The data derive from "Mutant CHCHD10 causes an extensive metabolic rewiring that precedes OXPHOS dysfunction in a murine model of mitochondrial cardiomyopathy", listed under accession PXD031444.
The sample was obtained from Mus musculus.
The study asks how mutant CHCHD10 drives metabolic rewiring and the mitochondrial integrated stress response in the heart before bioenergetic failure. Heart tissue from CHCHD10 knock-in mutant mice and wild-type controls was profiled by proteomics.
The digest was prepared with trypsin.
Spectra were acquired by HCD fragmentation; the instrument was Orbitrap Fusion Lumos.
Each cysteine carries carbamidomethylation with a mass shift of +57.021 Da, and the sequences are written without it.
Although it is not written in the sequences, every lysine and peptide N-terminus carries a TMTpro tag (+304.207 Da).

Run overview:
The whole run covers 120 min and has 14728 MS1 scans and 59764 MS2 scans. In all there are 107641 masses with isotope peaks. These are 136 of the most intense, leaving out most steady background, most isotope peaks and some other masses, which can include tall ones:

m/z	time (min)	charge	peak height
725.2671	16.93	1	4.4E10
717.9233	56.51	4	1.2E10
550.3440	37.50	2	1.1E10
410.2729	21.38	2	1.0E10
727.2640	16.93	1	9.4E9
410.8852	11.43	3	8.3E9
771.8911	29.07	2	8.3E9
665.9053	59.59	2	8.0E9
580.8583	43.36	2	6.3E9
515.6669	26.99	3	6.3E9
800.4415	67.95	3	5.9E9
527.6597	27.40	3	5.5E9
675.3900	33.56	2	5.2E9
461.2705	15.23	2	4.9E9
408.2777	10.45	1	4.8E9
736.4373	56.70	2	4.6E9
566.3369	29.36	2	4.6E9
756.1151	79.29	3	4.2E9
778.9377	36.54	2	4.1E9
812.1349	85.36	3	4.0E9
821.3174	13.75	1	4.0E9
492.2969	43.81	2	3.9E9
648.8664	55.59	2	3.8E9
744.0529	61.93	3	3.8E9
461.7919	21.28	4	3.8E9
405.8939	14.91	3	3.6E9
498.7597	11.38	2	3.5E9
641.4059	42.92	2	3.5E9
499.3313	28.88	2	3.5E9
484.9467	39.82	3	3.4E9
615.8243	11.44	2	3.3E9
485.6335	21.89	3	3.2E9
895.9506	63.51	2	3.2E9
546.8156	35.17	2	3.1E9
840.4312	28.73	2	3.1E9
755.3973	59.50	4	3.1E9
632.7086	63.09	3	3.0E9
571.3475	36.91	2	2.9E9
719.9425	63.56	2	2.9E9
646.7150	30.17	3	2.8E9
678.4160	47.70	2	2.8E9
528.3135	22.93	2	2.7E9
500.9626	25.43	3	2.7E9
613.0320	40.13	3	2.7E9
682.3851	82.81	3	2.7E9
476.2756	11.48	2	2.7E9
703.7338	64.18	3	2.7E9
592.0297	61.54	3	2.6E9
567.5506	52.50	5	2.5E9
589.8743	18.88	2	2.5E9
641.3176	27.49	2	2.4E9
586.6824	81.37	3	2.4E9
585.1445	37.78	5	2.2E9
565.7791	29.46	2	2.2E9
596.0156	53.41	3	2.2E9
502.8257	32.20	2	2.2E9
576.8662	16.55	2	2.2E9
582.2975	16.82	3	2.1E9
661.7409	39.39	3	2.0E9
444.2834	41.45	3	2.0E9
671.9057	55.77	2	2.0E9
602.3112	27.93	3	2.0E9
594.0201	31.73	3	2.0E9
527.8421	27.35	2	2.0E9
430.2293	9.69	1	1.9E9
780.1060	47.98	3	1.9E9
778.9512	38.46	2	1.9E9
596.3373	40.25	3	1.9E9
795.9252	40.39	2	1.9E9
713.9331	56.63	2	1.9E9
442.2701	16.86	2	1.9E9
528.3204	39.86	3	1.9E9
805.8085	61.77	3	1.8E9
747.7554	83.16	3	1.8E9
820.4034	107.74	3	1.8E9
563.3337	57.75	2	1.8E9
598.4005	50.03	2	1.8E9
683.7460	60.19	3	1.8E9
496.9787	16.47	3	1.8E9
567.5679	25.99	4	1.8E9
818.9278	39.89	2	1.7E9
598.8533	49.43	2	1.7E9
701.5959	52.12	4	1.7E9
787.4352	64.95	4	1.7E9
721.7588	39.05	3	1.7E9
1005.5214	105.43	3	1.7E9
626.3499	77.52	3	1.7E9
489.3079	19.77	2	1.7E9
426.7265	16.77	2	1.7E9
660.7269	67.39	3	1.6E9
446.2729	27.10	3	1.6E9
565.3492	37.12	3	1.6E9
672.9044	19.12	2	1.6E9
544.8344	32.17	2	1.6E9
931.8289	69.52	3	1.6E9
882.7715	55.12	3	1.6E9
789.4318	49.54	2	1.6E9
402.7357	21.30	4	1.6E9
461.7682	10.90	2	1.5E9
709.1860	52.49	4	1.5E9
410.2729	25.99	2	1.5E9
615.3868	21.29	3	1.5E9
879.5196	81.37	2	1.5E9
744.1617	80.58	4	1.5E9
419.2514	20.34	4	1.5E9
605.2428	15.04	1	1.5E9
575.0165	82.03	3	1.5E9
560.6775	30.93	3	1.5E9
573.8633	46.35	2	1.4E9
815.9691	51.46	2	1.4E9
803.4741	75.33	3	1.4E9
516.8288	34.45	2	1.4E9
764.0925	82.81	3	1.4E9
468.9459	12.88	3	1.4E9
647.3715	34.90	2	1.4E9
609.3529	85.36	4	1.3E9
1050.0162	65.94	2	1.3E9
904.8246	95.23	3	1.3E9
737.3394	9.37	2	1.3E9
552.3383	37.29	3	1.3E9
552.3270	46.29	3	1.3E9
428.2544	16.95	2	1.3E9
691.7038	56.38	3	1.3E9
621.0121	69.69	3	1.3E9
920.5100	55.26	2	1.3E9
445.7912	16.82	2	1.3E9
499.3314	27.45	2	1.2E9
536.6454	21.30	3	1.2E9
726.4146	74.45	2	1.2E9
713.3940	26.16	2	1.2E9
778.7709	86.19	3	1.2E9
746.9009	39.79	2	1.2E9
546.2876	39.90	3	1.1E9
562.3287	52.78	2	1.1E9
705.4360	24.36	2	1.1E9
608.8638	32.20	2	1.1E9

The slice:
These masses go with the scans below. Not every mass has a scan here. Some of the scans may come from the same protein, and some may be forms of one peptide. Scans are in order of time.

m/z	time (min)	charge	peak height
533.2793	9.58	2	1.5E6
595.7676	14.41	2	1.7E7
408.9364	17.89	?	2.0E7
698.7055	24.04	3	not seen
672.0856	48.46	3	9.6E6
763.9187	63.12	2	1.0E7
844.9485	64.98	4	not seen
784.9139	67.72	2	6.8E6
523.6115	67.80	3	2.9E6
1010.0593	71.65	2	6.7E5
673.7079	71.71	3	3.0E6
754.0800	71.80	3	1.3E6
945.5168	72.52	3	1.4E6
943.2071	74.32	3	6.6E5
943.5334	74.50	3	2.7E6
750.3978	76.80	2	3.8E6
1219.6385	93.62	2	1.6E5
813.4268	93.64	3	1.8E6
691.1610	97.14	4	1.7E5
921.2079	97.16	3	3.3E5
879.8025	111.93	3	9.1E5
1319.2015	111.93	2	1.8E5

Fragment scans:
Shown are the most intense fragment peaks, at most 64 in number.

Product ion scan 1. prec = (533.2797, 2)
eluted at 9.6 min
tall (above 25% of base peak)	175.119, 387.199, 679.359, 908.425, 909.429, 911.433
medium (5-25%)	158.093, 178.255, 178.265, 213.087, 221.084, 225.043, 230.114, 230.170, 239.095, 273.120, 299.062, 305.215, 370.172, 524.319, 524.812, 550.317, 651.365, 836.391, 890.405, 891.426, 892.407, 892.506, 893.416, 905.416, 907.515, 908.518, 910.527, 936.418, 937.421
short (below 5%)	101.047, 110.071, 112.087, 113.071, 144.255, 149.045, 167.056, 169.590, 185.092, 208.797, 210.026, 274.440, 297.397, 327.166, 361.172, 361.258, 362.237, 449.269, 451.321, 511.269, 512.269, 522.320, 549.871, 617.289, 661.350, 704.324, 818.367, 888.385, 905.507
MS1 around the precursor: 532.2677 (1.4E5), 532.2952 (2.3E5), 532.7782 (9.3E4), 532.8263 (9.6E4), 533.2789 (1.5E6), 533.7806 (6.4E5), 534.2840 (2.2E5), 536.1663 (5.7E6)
Fragment annotation: 175.12 -> y1, 387.20 -> y3, 679.36 -> b4, 370.17 -> y3-NH3, 651.37 -> a4, 550.32 -> b3, 273.12 -> y2-NH3, 305.22 -> tag ion, 158.09 -> y1-NH3, 449.27 -> b2, 617.29 -> y5, 522.32 -> a3, 704.32 -> y6, 362.24 -> b1, 661.35 -> b4-H2O, 112.09 -> Imm-R-NH3
Top candidate: GSTEPDR
Certainty: confident, 98%
Protein: N-acetylated-alpha-linked acidic dipeptidase 2 (Naalad2, Q9CZR2)

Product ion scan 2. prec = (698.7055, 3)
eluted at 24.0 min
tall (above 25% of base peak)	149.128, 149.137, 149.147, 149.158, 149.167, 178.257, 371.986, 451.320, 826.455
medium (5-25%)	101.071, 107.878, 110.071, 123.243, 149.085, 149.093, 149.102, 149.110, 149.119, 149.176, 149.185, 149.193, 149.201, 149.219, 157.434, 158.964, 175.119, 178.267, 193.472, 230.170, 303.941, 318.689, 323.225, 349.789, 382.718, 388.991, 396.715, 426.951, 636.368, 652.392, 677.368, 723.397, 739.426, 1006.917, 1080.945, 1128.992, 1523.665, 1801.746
Fragment annotation: 451.32 -> y1, 826.46 -> y5, 636.37 -> b3, 677.37 -> precursor-CH4SO 3+, 739.43 -> y4, 723.40 -> b4, 652.39 -> y3, 101.07 -> Imm-Q
Top candidate: ALM[+15.9949]SSSQATASSSNK
Certainty: fairly confident, 90%
Protein: Proteasome adapter and scaffold protein ECM29 (Ecpas, Q6PDI5)

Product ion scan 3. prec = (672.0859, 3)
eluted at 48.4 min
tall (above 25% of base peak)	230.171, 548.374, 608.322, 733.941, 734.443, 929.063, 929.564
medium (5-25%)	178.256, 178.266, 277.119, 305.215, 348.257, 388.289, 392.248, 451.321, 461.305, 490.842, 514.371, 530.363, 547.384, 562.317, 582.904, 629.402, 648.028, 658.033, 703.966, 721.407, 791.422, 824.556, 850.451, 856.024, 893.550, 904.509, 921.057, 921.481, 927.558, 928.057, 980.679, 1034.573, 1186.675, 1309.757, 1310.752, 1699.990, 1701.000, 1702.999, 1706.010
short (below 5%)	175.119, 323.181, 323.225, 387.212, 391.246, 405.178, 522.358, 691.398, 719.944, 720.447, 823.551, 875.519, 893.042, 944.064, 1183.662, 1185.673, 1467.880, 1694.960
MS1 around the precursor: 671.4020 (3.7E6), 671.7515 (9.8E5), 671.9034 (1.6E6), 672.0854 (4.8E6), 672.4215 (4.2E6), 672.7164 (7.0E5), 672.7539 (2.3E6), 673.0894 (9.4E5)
Fragment annotation: 548.37 -> y2, 734.44 -> b8 2+ isotope, 608.32 -> b3, 733.94 -> b8 2+, 921.48 -> b6, 305.22 -> tag ion, 451.32 -> y1, 850.45 -> b5, 1034.57 -> b7, 392.25 -> b1, 721.41 -> b4, 980.68 -> y3, 703.97 -> y7 2+, 490.84 -> y3 2+, 547.38 -> y4 2+, 582.90 -> y5 2+, 530.36 -> y2-H2O
Top candidate: STDIEAIKPK
Certainty: confident, 99%
Protein: Complement factor H-related protein C (Cfhr4, Q0KHD3)

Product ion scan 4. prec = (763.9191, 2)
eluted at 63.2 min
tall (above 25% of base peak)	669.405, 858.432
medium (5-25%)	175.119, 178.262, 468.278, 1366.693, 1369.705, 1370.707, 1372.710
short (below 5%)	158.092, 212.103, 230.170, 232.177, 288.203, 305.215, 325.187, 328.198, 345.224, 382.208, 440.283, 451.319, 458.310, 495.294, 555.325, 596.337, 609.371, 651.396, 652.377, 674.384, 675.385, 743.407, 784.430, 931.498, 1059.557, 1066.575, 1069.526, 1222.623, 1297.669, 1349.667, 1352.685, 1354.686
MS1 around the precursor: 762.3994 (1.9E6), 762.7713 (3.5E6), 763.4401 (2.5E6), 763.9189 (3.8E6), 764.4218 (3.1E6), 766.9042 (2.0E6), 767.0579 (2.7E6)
Fragment annotation: 669.41 -> y6, 858.43 -> b4, 175.12 -> y1, 468.28 -> b1, 596.34 -> b2, 212.10 -> internal PN, 652.38 -> y6-NH3, 305.22 -> tag ion, 1059.56 -> y9, 440.28 -> a1, 743.41 -> b3, 382.21 -> internal PNLG, 555.33 -> y5-NH3, 458.31 -> y4, 1069.53 -> b6, 158.09 -> y1-NH3, 288.20 -> y2, 784.43 -> y7, 328.20 -> y3-NH3, 325.19 -> internal PNL, 931.50 -> y8, 495.29 -> internal PNLGI, 345.22 -> y3
Top candidate: YQFDPNLGIR
Certainty: confident, 99%
Protein: Proteasome adapter and scaffold protein ECM29 (Ecpas, Q6PDI5)

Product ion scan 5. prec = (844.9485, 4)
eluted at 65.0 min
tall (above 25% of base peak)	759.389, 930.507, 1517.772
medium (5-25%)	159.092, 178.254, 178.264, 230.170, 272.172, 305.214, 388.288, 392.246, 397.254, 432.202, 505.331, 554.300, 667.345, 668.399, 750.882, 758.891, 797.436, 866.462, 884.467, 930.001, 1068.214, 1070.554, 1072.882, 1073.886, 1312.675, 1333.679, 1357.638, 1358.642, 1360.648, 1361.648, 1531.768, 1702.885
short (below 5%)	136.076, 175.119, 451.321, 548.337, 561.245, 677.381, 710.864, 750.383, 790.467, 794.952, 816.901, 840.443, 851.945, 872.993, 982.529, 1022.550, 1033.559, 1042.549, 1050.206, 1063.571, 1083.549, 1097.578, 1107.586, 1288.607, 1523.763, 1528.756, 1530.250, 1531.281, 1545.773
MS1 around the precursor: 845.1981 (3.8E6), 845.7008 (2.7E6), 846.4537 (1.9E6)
Fragment annotation: 759.39 -> y10 2+, 930.51 -> b10 2+, 1517.77 -> y10, 797.44 -> b4, 884.47 -> b5, 159.09 -> Imm-W, 667.35 -> y8 2+, 505.33 -> b2, 305.21 -> tag ion, 432.20 -> y3, 392.25 -> b1, 1333.68 -> y8, 668.40 -> b3, 1312.68 -> b8, 1070.55 -> b6, 750.88 -> y10-NH3 2+, 866.46 -> b5-H2O, 272.17 -> y2, 554.30 -> y6 2+, 1068.21 -> b19 3+, 1022.55 -> b12 2+, 677.38 -> internal EKD, 790.47 -> internal LEKD, 872.99 -> b9 2+, 136.08 -> Imm-Y, 1107.59 -> y6, 840.44 -> precursor-H2O 4+, 710.86 -> y9 2+, 1042.55 -> a6, 548.34 -> internal KD, 750.38 -> y10-H2O 2+, 175.12 -> y1, 1097.58 -> y13 2+, 982.53 -> b17 3+, 561.25 -> y4, 816.90 -> y11 2+
Top candidate: SLYESWLEKDPSPENKECPR
Certainty: confident, 99%
Protein: N-acetylated-alpha-linked acidic dipeptidase 2 (Naalad2, Q9CZR2)

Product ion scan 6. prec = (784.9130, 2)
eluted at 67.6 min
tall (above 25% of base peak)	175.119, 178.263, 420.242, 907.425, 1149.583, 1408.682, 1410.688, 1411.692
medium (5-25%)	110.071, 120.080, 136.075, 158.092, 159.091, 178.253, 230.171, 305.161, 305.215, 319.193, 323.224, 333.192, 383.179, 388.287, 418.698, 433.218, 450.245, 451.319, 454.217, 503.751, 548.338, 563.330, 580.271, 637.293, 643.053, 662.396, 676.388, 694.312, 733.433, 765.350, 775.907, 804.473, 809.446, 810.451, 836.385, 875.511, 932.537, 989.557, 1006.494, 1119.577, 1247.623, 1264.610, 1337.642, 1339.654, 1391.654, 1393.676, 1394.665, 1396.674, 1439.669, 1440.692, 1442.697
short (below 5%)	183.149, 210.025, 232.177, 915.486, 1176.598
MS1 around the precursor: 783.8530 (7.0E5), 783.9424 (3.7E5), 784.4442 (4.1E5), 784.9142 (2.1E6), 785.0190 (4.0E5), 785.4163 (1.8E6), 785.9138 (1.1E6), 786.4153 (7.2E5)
Fragment annotation: 1149.58 -> y12, 907.43 -> b7, 175.12 -> y1, 420.24 -> b1, 989.56 -> y11, 1006.49 -> b8, 305.22 -> tag ion, 836.39 -> b6, 765.35 -> b5, 305.16 -> y2-NH3, 120.08 -> Imm-F, 563.33 -> y5, 775.91 -> precursor-H2O 2+, 1119.58 -> b9, 733.43 -> y7, 450.25 -> y4, 158.09 -> y1-NH3, 932.54 -> y10, 804.47 -> y8, 694.31 -> b4, 875.51 -> y9, 433.22 -> y4-NH3, 637.29 -> b3, 1247.62 -> b11, 662.40 -> y6, 580.27 -> b2, 1176.60 -> b10
Top candidate: DCGGAAAVLGAFR
Certainty: confident, 99%
Protein: Probable aminopeptidase NPEPL1 (Npepl1, Q6NSR8)

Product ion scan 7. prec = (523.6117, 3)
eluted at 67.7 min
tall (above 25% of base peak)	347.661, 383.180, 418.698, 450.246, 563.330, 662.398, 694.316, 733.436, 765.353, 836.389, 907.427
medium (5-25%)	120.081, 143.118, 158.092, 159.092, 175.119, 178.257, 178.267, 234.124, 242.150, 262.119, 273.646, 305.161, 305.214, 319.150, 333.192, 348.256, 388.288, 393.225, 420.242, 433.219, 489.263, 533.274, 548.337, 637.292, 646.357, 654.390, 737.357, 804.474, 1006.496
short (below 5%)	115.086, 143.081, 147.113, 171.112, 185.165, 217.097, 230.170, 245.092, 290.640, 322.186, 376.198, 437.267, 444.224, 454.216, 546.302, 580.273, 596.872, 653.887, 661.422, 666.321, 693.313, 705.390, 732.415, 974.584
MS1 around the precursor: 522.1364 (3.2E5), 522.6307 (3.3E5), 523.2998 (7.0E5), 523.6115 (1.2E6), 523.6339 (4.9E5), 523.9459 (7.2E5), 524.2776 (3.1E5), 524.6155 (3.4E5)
The same neutral mass as scan 6, at another charge and at about the same time. The peaks in common include that scan's b7, b8, y1, y4, y5, y6, y7 and y8.
Fragment annotation: 694.32 -> b4, 450.25 -> y4, 563.33 -> y5, 765.35 -> b5, 662.40 -> y6, 733.44 -> y7, 907.43 -> b7, 836.39 -> b6, 804.47 -> y8, 120.08 -> Imm-F, 175.12 -> y1, 305.16 -> y2-NH3, 737.36 -> a5, 305.21 -> tag ion, 393.23 -> y3, 242.15 -> internal AAV, 433.22 -> y4-NH3, 420.24 -> b1, 1006.50 -> b8, 143.12 -> internal AV-CO, 158.09 -> y1-NH3, 637.29 -> b3, 171.11 -> internal AV, 546.30 -> y5-NH3, 376.20 -> y3-NH3, 143.08 -> internal AA, 322.19 -> y2, 666.32 -> a4, 580.27 -> b2, 115.09 -> internal AA-CO
Top candidate: DCGGAAAVLGAFR
Certainty: confident, 99%
Protein: Probable aminopeptidase NPEPL1 (Npepl1, Q6NSR8)

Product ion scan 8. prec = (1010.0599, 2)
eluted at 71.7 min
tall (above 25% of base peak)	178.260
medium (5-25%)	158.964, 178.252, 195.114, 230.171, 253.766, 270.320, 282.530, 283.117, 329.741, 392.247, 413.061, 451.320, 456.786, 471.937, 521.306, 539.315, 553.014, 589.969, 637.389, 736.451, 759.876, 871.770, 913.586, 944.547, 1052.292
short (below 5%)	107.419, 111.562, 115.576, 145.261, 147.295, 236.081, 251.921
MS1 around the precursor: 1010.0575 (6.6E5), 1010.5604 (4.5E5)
Fragment annotation: 392.25 -> b1, 637.39 -> y3, 736.45 -> y4, 451.32 -> y1, 539.32 -> b2, 521.31 -> b2-H2O
Top candidate: SFPQGFDTVVGEK
Certainty: fairly confident, 90%
Protein: ATP-binding cassette sub-family B member 10, mitochondrial (Abcb10, Q9JI39)

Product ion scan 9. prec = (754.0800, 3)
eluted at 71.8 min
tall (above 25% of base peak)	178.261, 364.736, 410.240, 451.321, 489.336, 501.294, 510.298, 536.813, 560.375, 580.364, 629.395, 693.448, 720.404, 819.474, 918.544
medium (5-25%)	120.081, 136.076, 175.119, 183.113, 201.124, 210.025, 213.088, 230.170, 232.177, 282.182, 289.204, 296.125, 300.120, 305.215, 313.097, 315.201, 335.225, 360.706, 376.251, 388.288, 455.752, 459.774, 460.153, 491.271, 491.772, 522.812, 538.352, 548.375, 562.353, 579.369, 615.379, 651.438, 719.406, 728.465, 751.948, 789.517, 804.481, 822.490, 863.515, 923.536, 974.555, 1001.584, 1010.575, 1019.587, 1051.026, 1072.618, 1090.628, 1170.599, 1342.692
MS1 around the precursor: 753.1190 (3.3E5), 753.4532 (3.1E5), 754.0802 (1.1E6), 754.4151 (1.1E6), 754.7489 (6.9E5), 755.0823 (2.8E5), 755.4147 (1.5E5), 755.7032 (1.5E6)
Fragment annotation: 451.32 -> y1, 819.47 -> b5, 720.40 -> b4, 580.36 -> y2, 693.45 -> y3, 918.54 -> b6, 560.38 -> b3, 489.34 -> b2, 822.49 -> y4, 1019.59 -> b7, 305.22 -> tag ion, 376.25 -> b1, 1010.58 -> y6, 1170.60 -> y7, 1001.58 -> b7-H2O, 923.54 -> y5, 1072.62 -> b8-H2O, 183.11 -> internal VT-H2O, 562.35 -> y2-H2O, 1090.63 -> b8, 804.48 -> y4-H2O, 201.12 -> internal VT, 1342.69 -> y9
Top candidate: AIACVVTACSTELEK
Certainty: confident, 99%
Protein: Proteasome adapter and scaffold protein ECM29 (Ecpas, Q6PDI5)

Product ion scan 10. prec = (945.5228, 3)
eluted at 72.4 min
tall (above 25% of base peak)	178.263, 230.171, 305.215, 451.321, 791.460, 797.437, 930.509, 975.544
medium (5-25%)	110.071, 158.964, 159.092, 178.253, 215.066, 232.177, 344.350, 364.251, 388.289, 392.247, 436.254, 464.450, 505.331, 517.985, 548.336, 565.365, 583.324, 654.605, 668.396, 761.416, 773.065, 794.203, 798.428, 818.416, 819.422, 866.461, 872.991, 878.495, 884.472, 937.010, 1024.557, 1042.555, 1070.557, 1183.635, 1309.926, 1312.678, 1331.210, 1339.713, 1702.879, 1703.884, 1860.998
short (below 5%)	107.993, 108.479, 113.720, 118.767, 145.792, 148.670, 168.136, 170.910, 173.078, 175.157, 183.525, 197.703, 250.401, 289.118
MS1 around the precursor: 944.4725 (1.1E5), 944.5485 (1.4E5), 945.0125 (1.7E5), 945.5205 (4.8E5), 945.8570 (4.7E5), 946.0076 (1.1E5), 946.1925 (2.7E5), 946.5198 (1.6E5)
Compared with scan 5, the neutral mass is about 542.22 Da lighter. Recurring here: that scan's b2, b3, b4, b5, b6, b8, b9 2+ and b10 2+. Shifted by that mass: scan 5's y6 to 565.37 (y2 here), y8 to 791.46 (y4 here), y10 to 975.54 (y6 here).
Fragment annotation: 975.54 -> y6, 791.46 -> y4, 451.32 -> y1, 930.51 -> b10 2+, 305.22 -> tag ion, 797.44 -> b4, 565.37 -> y2, 1312.68 -> b8, 866.46 -> b5-H2O, 884.47 -> b5, 392.25 -> b1, 878.50 -> y5, 548.34 -> y2-NH3, 668.40 -> b3, 505.33 -> b2, 1183.64 -> b7, 1070.56 -> b6, 872.99 -> b9 2+, 1042.56 -> a6, 159.09 -> Imm-W, 364.25 -> a1
Top candidate: SLYESWLEKDPSPENK
Certainty: confident, 99%
Protein: N-acetylated-alpha-linked acidic dipeptidase 2 (Naalad2, Q9CZR2)

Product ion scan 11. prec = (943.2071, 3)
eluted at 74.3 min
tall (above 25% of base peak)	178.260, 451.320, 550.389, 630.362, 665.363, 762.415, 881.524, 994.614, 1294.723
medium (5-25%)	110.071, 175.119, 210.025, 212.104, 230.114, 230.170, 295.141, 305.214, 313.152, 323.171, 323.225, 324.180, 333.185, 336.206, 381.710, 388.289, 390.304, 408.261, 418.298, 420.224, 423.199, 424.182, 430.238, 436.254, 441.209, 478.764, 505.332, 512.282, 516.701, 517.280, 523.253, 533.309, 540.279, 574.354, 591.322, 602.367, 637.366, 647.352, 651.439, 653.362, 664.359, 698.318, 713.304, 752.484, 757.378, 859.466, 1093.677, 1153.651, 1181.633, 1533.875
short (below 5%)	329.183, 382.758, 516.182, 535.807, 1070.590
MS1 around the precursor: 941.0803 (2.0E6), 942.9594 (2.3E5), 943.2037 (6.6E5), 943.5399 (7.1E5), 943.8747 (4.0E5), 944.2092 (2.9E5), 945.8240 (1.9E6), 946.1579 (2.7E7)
Fragment annotation: 665.36 -> b3, 451.32 -> y1, 550.39 -> y2, 994.61 -> y6, 630.36 -> internal PPPPQI, 1294.72 -> b9, 881.52 -> y5, 762.42 -> b4, 540.28 -> internal PNTQV, 1181.63 -> b8, 441.21 -> internal PNTQ, 651.44 -> y3, 212.10 -> internal PN, 517.28 -> internal PPPPQ, 647.35 -> b3-H2O, 313.15 -> internal PNT, 752.48 -> y4, 323.17 -> internal PPQ, 418.30 -> b1, 305.21 -> tag ion, 602.37 -> y8-H2O 2+, 1093.68 -> y7, 637.37 -> a3, 859.47 -> b5, 505.33 -> b2, 436.25 -> internal PPQI, 390.30 -> a1, 1533.88 -> y11, 533.31 -> internal PPPQI, 230.11 -> internal TQ, 653.36 -> internal PNTQVI, 295.14 -> internal PNT-H2O, 420.22 -> internal PPPQ, 329.18 -> internal TQV
Top candidate: ISCPPPPQIPNTQVIETTVK
Certainty: confident, 99%
Protein: Complement factor H-related protein C (Cfhr4, Q0KHD3)

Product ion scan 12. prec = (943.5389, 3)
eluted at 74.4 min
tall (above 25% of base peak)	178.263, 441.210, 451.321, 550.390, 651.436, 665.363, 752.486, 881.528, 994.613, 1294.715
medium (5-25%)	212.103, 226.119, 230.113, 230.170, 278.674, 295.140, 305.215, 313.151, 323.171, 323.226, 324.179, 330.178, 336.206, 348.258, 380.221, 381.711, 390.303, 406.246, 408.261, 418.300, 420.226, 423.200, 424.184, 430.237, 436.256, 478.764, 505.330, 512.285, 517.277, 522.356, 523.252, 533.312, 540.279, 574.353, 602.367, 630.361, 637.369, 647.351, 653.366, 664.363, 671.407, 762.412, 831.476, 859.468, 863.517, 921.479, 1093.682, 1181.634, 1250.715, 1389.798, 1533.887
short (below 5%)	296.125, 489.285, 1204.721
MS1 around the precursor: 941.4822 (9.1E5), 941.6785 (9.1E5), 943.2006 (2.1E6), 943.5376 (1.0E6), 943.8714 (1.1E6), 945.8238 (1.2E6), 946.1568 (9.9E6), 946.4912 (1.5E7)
Fragment annotation: 665.36 -> b3, 451.32 -> y1, 550.39 -> y2, 752.49 -> y4, 994.61 -> y6, 881.53 -> y5, 1294.72 -> b9, 651.44 -> y3, 441.21 -> internal PNTQ, 540.28 -> internal PNTQV, 1181.63 -> b8, 762.41 -> b4, 517.28 -> internal PPPPQ, 630.36 -> internal PPPPQI, 418.30 -> b1, 212.10 -> internal PN, 313.15 -> internal PNT, 647.35 -> b3-H2O, 305.22 -> tag ion, 323.17 -> internal PPQ, 602.37 -> y8-H2O 2+, 637.37 -> a3, 505.33 -> b2, 436.26 -> internal PPQI, 1533.89 -> y11, 420.23 -> internal PPPQ, 859.47 -> b5, 295.14 -> internal PNT-H2O, 1093.68 -> y7, 863.52 -> y5-H2O, 390.30 -> a1, 533.31 -> internal PPPQI, 831.48 -> a5, 653.37 -> internal PNTQVI, 230.11 -> internal TQ, 226.12 -> internal PQ, 1204.72 -> y8-NH3
Top candidate: ISCPPPPQIPNTQVIETTVK selected as M+1
Certainty: confident, 99%
Protein: Complement factor H-related protein C (Cfhr4, Q0KHD3)

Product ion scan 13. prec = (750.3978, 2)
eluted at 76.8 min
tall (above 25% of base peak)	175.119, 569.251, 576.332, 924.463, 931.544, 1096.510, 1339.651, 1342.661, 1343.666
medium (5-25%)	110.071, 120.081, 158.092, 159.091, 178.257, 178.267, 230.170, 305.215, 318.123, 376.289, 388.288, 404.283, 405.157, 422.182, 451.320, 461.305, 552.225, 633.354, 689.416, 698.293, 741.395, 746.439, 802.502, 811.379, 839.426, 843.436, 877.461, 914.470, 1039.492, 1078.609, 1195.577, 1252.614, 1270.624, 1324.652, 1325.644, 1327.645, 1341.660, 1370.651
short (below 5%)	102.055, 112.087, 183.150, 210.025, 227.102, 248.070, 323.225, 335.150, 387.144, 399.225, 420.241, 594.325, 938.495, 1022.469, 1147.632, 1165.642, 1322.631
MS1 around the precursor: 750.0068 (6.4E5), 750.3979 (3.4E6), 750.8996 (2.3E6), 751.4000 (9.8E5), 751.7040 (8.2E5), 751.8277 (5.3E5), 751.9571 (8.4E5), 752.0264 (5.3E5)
Fragment annotation: 924.46 -> y7, 569.25 -> y4, 1096.51 -> y9, 576.33 -> b3, 931.54 -> b6, 175.12 -> y1, 689.42 -> b4, 404.28 -> b1, 305.22 -> tag ion, 802.50 -> b5, 318.12 -> y2-NH3, 376.29 -> a1, 405.16 -> y3-NH3, 120.08 -> Imm-F, 698.29 -> y5, 1039.49 -> y8, 741.40 -> precursor-H2O 2+, 811.38 -> y6, 461.31 -> b2, 552.23 -> y4-NH3, 422.18 -> y3, 1078.61 -> b7, 158.09 -> y1-NH3, 1022.47 -> y8-NH3, 335.15 -> y2, 248.07 -> internal SC, 102.06 -> Imm-E, 399.23 -> internal GDLL, 1165.64 -> b8, 112.09 -> Imm-R-NH3, 1147.63 -> b8-H2O
Top candidate: VGDLLEFSCR
Certainty: confident, 99%
Protein: Complement factor H-related protein C (Cfhr4, Q0KHD3)

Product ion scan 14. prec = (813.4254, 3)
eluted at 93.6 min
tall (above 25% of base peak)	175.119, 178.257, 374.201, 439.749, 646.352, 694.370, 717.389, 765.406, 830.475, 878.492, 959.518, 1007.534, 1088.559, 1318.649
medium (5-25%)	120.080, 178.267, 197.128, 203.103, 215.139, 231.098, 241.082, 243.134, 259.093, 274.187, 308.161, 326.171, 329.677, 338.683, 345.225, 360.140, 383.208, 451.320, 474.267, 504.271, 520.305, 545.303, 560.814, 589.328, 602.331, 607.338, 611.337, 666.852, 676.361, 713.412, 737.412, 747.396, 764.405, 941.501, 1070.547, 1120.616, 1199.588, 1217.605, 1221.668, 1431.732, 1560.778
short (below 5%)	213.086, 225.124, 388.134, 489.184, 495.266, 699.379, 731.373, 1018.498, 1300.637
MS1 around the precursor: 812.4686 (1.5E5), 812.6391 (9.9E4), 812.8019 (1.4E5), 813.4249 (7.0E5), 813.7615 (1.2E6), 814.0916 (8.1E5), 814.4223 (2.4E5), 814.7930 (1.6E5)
Fragment annotation: 765.41 -> b6, 1007.53 -> b8, 717.39 -> y7, 878.49 -> b7, 646.35 -> y6, 1088.56 -> y10, 1318.65 -> y12, 830.48 -> y8, 694.37 -> b5, 959.52 -> y9, 175.12 -> y1, 676.36 -> b5-H2O, 1217.61 -> y11, 545.30 -> y5, 345.23 -> y3, 1120.62 -> b9, 243.13 -> internal LE, 474.27 -> y4, 747.40 -> b6-H2O, 607.34 -> b4, 520.31 -> b3, 231.10 -> internal TE, 259.09 -> internal EE, 737.41 -> a6, 215.14 -> internal LT, 360.14 -> internal TEE, 1431.73 -> y13, 197.13 -> internal LT-H2O, 1199.59 -> y11-H2O, 1560.78 -> y14, 274.19 -> y2, 241.08 -> internal EE-H2O, 589.33 -> b4-H2O, 1221.67 -> b10, 941.50 -> y9-H2O, 203.10 -> internal TE-CO, 1070.55 -> y10-H2O, 225.12 -> internal LE-H2O, 489.18 -> internal TEEE, 1300.64 -> y12-H2O, 213.09 -> internal TE-H2O, 388.13 -> internal EEE, 699.38 -> y7-H2O
Top candidate: GSASSALELTEEELATAEAVR
Certainty: confident, 99%
Protein: Cytosolic 10-formyltetrahydrofolate dehydrogenase (Aldh1l1, Q8R0Y6)

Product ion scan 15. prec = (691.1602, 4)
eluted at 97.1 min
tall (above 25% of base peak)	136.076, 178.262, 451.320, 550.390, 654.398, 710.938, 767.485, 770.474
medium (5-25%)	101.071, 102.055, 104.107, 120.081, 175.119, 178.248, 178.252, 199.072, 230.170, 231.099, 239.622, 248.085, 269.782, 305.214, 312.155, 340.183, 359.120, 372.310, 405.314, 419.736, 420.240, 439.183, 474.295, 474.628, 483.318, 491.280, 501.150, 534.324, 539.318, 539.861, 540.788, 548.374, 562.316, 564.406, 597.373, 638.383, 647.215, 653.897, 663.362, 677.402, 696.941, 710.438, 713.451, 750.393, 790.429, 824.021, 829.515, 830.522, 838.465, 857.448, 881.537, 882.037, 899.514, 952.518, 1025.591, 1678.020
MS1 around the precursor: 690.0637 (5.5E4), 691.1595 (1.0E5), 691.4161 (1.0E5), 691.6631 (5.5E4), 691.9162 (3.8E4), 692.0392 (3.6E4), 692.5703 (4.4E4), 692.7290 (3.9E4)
Fragment annotation: 451.32 -> y1, 710.94 -> b7 2+, 654.40 -> b6 2+, 767.49 -> b8 2+, 550.39 -> y2, 136.08 -> Imm-Y, 770.47 -> y4, 597.37 -> b5 2+, 882.04 -> b10 2+ isotope, 539.86 -> b4 2+, 483.32 -> b3 2+, 881.54 -> b10 2+, 713.45 -> y3, 824.02 -> b9 2+, 305.21 -> tag ion, 420.24 -> b1, 899.51 -> y5, 102.06 -> Imm-E, 231.10 -> internal TE
Top candidate: DLKLDNLLLDTEGYVK
Certainty: confident, 99%
Protein: Serine/threonine-protein kinase N1 (Pkn1, P70268)

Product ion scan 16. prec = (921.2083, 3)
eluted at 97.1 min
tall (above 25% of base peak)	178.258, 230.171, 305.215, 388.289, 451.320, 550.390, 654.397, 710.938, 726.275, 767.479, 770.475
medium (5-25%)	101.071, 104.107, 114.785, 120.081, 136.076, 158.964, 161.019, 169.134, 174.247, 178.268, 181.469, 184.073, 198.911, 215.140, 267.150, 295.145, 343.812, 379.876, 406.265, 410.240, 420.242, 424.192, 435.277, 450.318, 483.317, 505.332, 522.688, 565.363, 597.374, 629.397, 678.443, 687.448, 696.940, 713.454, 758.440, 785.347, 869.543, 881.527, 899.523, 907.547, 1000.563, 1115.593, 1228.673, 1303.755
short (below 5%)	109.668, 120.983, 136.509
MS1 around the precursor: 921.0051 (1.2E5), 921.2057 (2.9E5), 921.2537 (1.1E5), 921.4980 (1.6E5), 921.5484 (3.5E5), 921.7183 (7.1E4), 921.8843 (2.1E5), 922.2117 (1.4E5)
The same neutral mass as scan 15, at another charge and at about the same time. The peaks in common include scan 15's b7 2+, b8 2+, b10 2+, y1, y2, y3, y4 and y5.
Fragment annotation: 451.32 -> y1, 305.22 -> tag ion, 710.94 -> b7 2+, 550.39 -> y2, 767.48 -> b8 2+, 770.48 -> y4, 654.40 -> b6 2+, 597.37 -> b5 2+, 881.53 -> b10 2+, 505.33 -> a2, 420.24 -> b1, 713.45 -> y3, 1000.56 -> y6, 1228.67 -> y8, 899.52 -> y5, 483.32 -> b3 2+, 136.08 -> Imm-Y, 1115.59 -> y7
Top candidate: DLKLDNLLLDTEGYVK
Certainty: confident, 99%
Protein: Serine/threonine-protein kinase N1 (Pkn1, P70268)

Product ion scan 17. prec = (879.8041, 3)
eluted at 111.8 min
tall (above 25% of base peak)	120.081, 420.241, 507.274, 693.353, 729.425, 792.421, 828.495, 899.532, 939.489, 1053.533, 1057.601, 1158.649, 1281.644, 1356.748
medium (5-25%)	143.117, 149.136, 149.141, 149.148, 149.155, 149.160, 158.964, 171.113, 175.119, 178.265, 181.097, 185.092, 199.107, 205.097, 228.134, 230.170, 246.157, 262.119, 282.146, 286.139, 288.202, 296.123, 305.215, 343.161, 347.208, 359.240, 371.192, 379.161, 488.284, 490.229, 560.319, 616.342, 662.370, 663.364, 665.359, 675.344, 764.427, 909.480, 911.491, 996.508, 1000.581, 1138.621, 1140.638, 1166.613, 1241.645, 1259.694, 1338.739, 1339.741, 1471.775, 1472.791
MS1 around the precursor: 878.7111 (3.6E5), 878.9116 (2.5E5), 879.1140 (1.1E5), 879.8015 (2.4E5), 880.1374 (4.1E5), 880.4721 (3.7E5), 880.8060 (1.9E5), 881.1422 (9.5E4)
Fragment annotation: 792.42 -> b4, 693.35 -> b3, 1356.75 -> y13, 1057.60 -> y10, 1053.53 -> b7, 729.43 -> y6, 120.08 -> Imm-F, 1281.64 -> b9, 507.27 -> b2, 828.50 -> y7, 1158.65 -> y11, 939.49 -> b5, 899.53 -> y8, 420.24 -> b1, 665.36 -> a3, 175.12 -> y1, 171.11 -> internal GI, 616.34 -> y5, 996.51 -> b6, 764.43 -> a4, 1000.58 -> y9, 343.16 -> internal GGID, 1259.69 -> y12, 359.24 -> y3, 1339.74 -> y13-H2O isotope, 205.10 -> internal FG, 262.12 -> internal FGG, 1338.74 -> y13-H2O, 1166.61 -> b8, 246.16 -> y2, 1472.79 -> y14 isotope, 181.10 -> internal PT-H2O, 488.28 -> y4, 675.34 -> b3-H2O, 1471.78 -> y14, 143.12 -> internal GI-CO, 371.19 -> internal LQE, 199.11 -> internal PT, 911.49 -> a5, 1138.62 -> a8, 228.13 -> internal GGI, 286.14 -> internal GID, 305.22 -> tag ion, 1140.64 -> y11-H2O
Top candidate: DSWVFGGIDPTTGTAVLQEIAR
Certainty: confident, 99%
Protein: N-acetylated-alpha-linked acidic dipeptidase 2 (Naalad2, Q9CZR2)

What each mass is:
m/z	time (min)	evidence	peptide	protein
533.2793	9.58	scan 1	GSTEPDR	Naalad2
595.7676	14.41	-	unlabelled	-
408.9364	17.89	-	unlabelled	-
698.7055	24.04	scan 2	ALM[+15.9949]SSSQATASSSNK	Ecpas
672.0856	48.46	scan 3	STDIEAIKPK	Cfhr4
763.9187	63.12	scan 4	YQFDPNLGIR	Ecpas
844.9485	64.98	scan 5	SLYESWLEKDPSPENKECPR	Naalad2
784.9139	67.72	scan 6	DCGGAAAVLGAFR	Npepl1
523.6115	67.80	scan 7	DCGGAAAVLGAFR	Npepl1
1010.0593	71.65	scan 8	SFPQGFDTVVGEK	Abcb10
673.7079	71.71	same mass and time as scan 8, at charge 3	SFPQGFDTVVGEK	Abcb10
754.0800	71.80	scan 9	AIACVVTACSTELEK	Ecpas
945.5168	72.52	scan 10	SLYESWLEKDPSPENK	Naalad2
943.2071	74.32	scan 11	ISCPPPPQIPNTQVIETTVK	Cfhr4
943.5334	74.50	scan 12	ISCPPPPQIPNTQVIETTVK selected as M+1	Cfhr4
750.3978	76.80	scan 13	VGDLLEFSCR	Cfhr4
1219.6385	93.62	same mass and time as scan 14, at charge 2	GSASSALELTEEELATAEAVR	Aldh1l1
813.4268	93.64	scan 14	GSASSALELTEEELATAEAVR	Aldh1l1
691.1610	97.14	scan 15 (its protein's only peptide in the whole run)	DLKLDNLLLDTEGYVK	Pkn1 (rests on one peptide)
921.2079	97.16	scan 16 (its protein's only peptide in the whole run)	DLKLDNLLLDTEGYVK	Pkn1 (rests on one peptide)
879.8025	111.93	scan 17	DSWVFGGIDPTTGTAVLQEIAR	Naalad2
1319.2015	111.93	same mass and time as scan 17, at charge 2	DSWVFGGIDPTTGTAVLQEIAR	Naalad2

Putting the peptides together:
- Scans 1, 5, 10 and 17: 4 peptides of N-acetylated-alpha-linked acidic dipeptidase 2 (Naalad2, Q9CZR2). These scans cover residues 354-360, 369-390 and 482-501 of its 740 residues.
- Scans 2, 4 and 9: 3 peptides of Proteasome adapter and scaffold protein ECM29 (Ecpas, Q6PDI5). These scans cover residues 627-641, 1125-1134 and 1586-1600 of its 1840 residues.
- Scans 3, 11, 12 and 13: 3 peptides of Complement factor H-related protein C (Cfhr4, Q0KHD3). These scans cover residues 292-301, 461-470 and 510-529 of its 879 residues.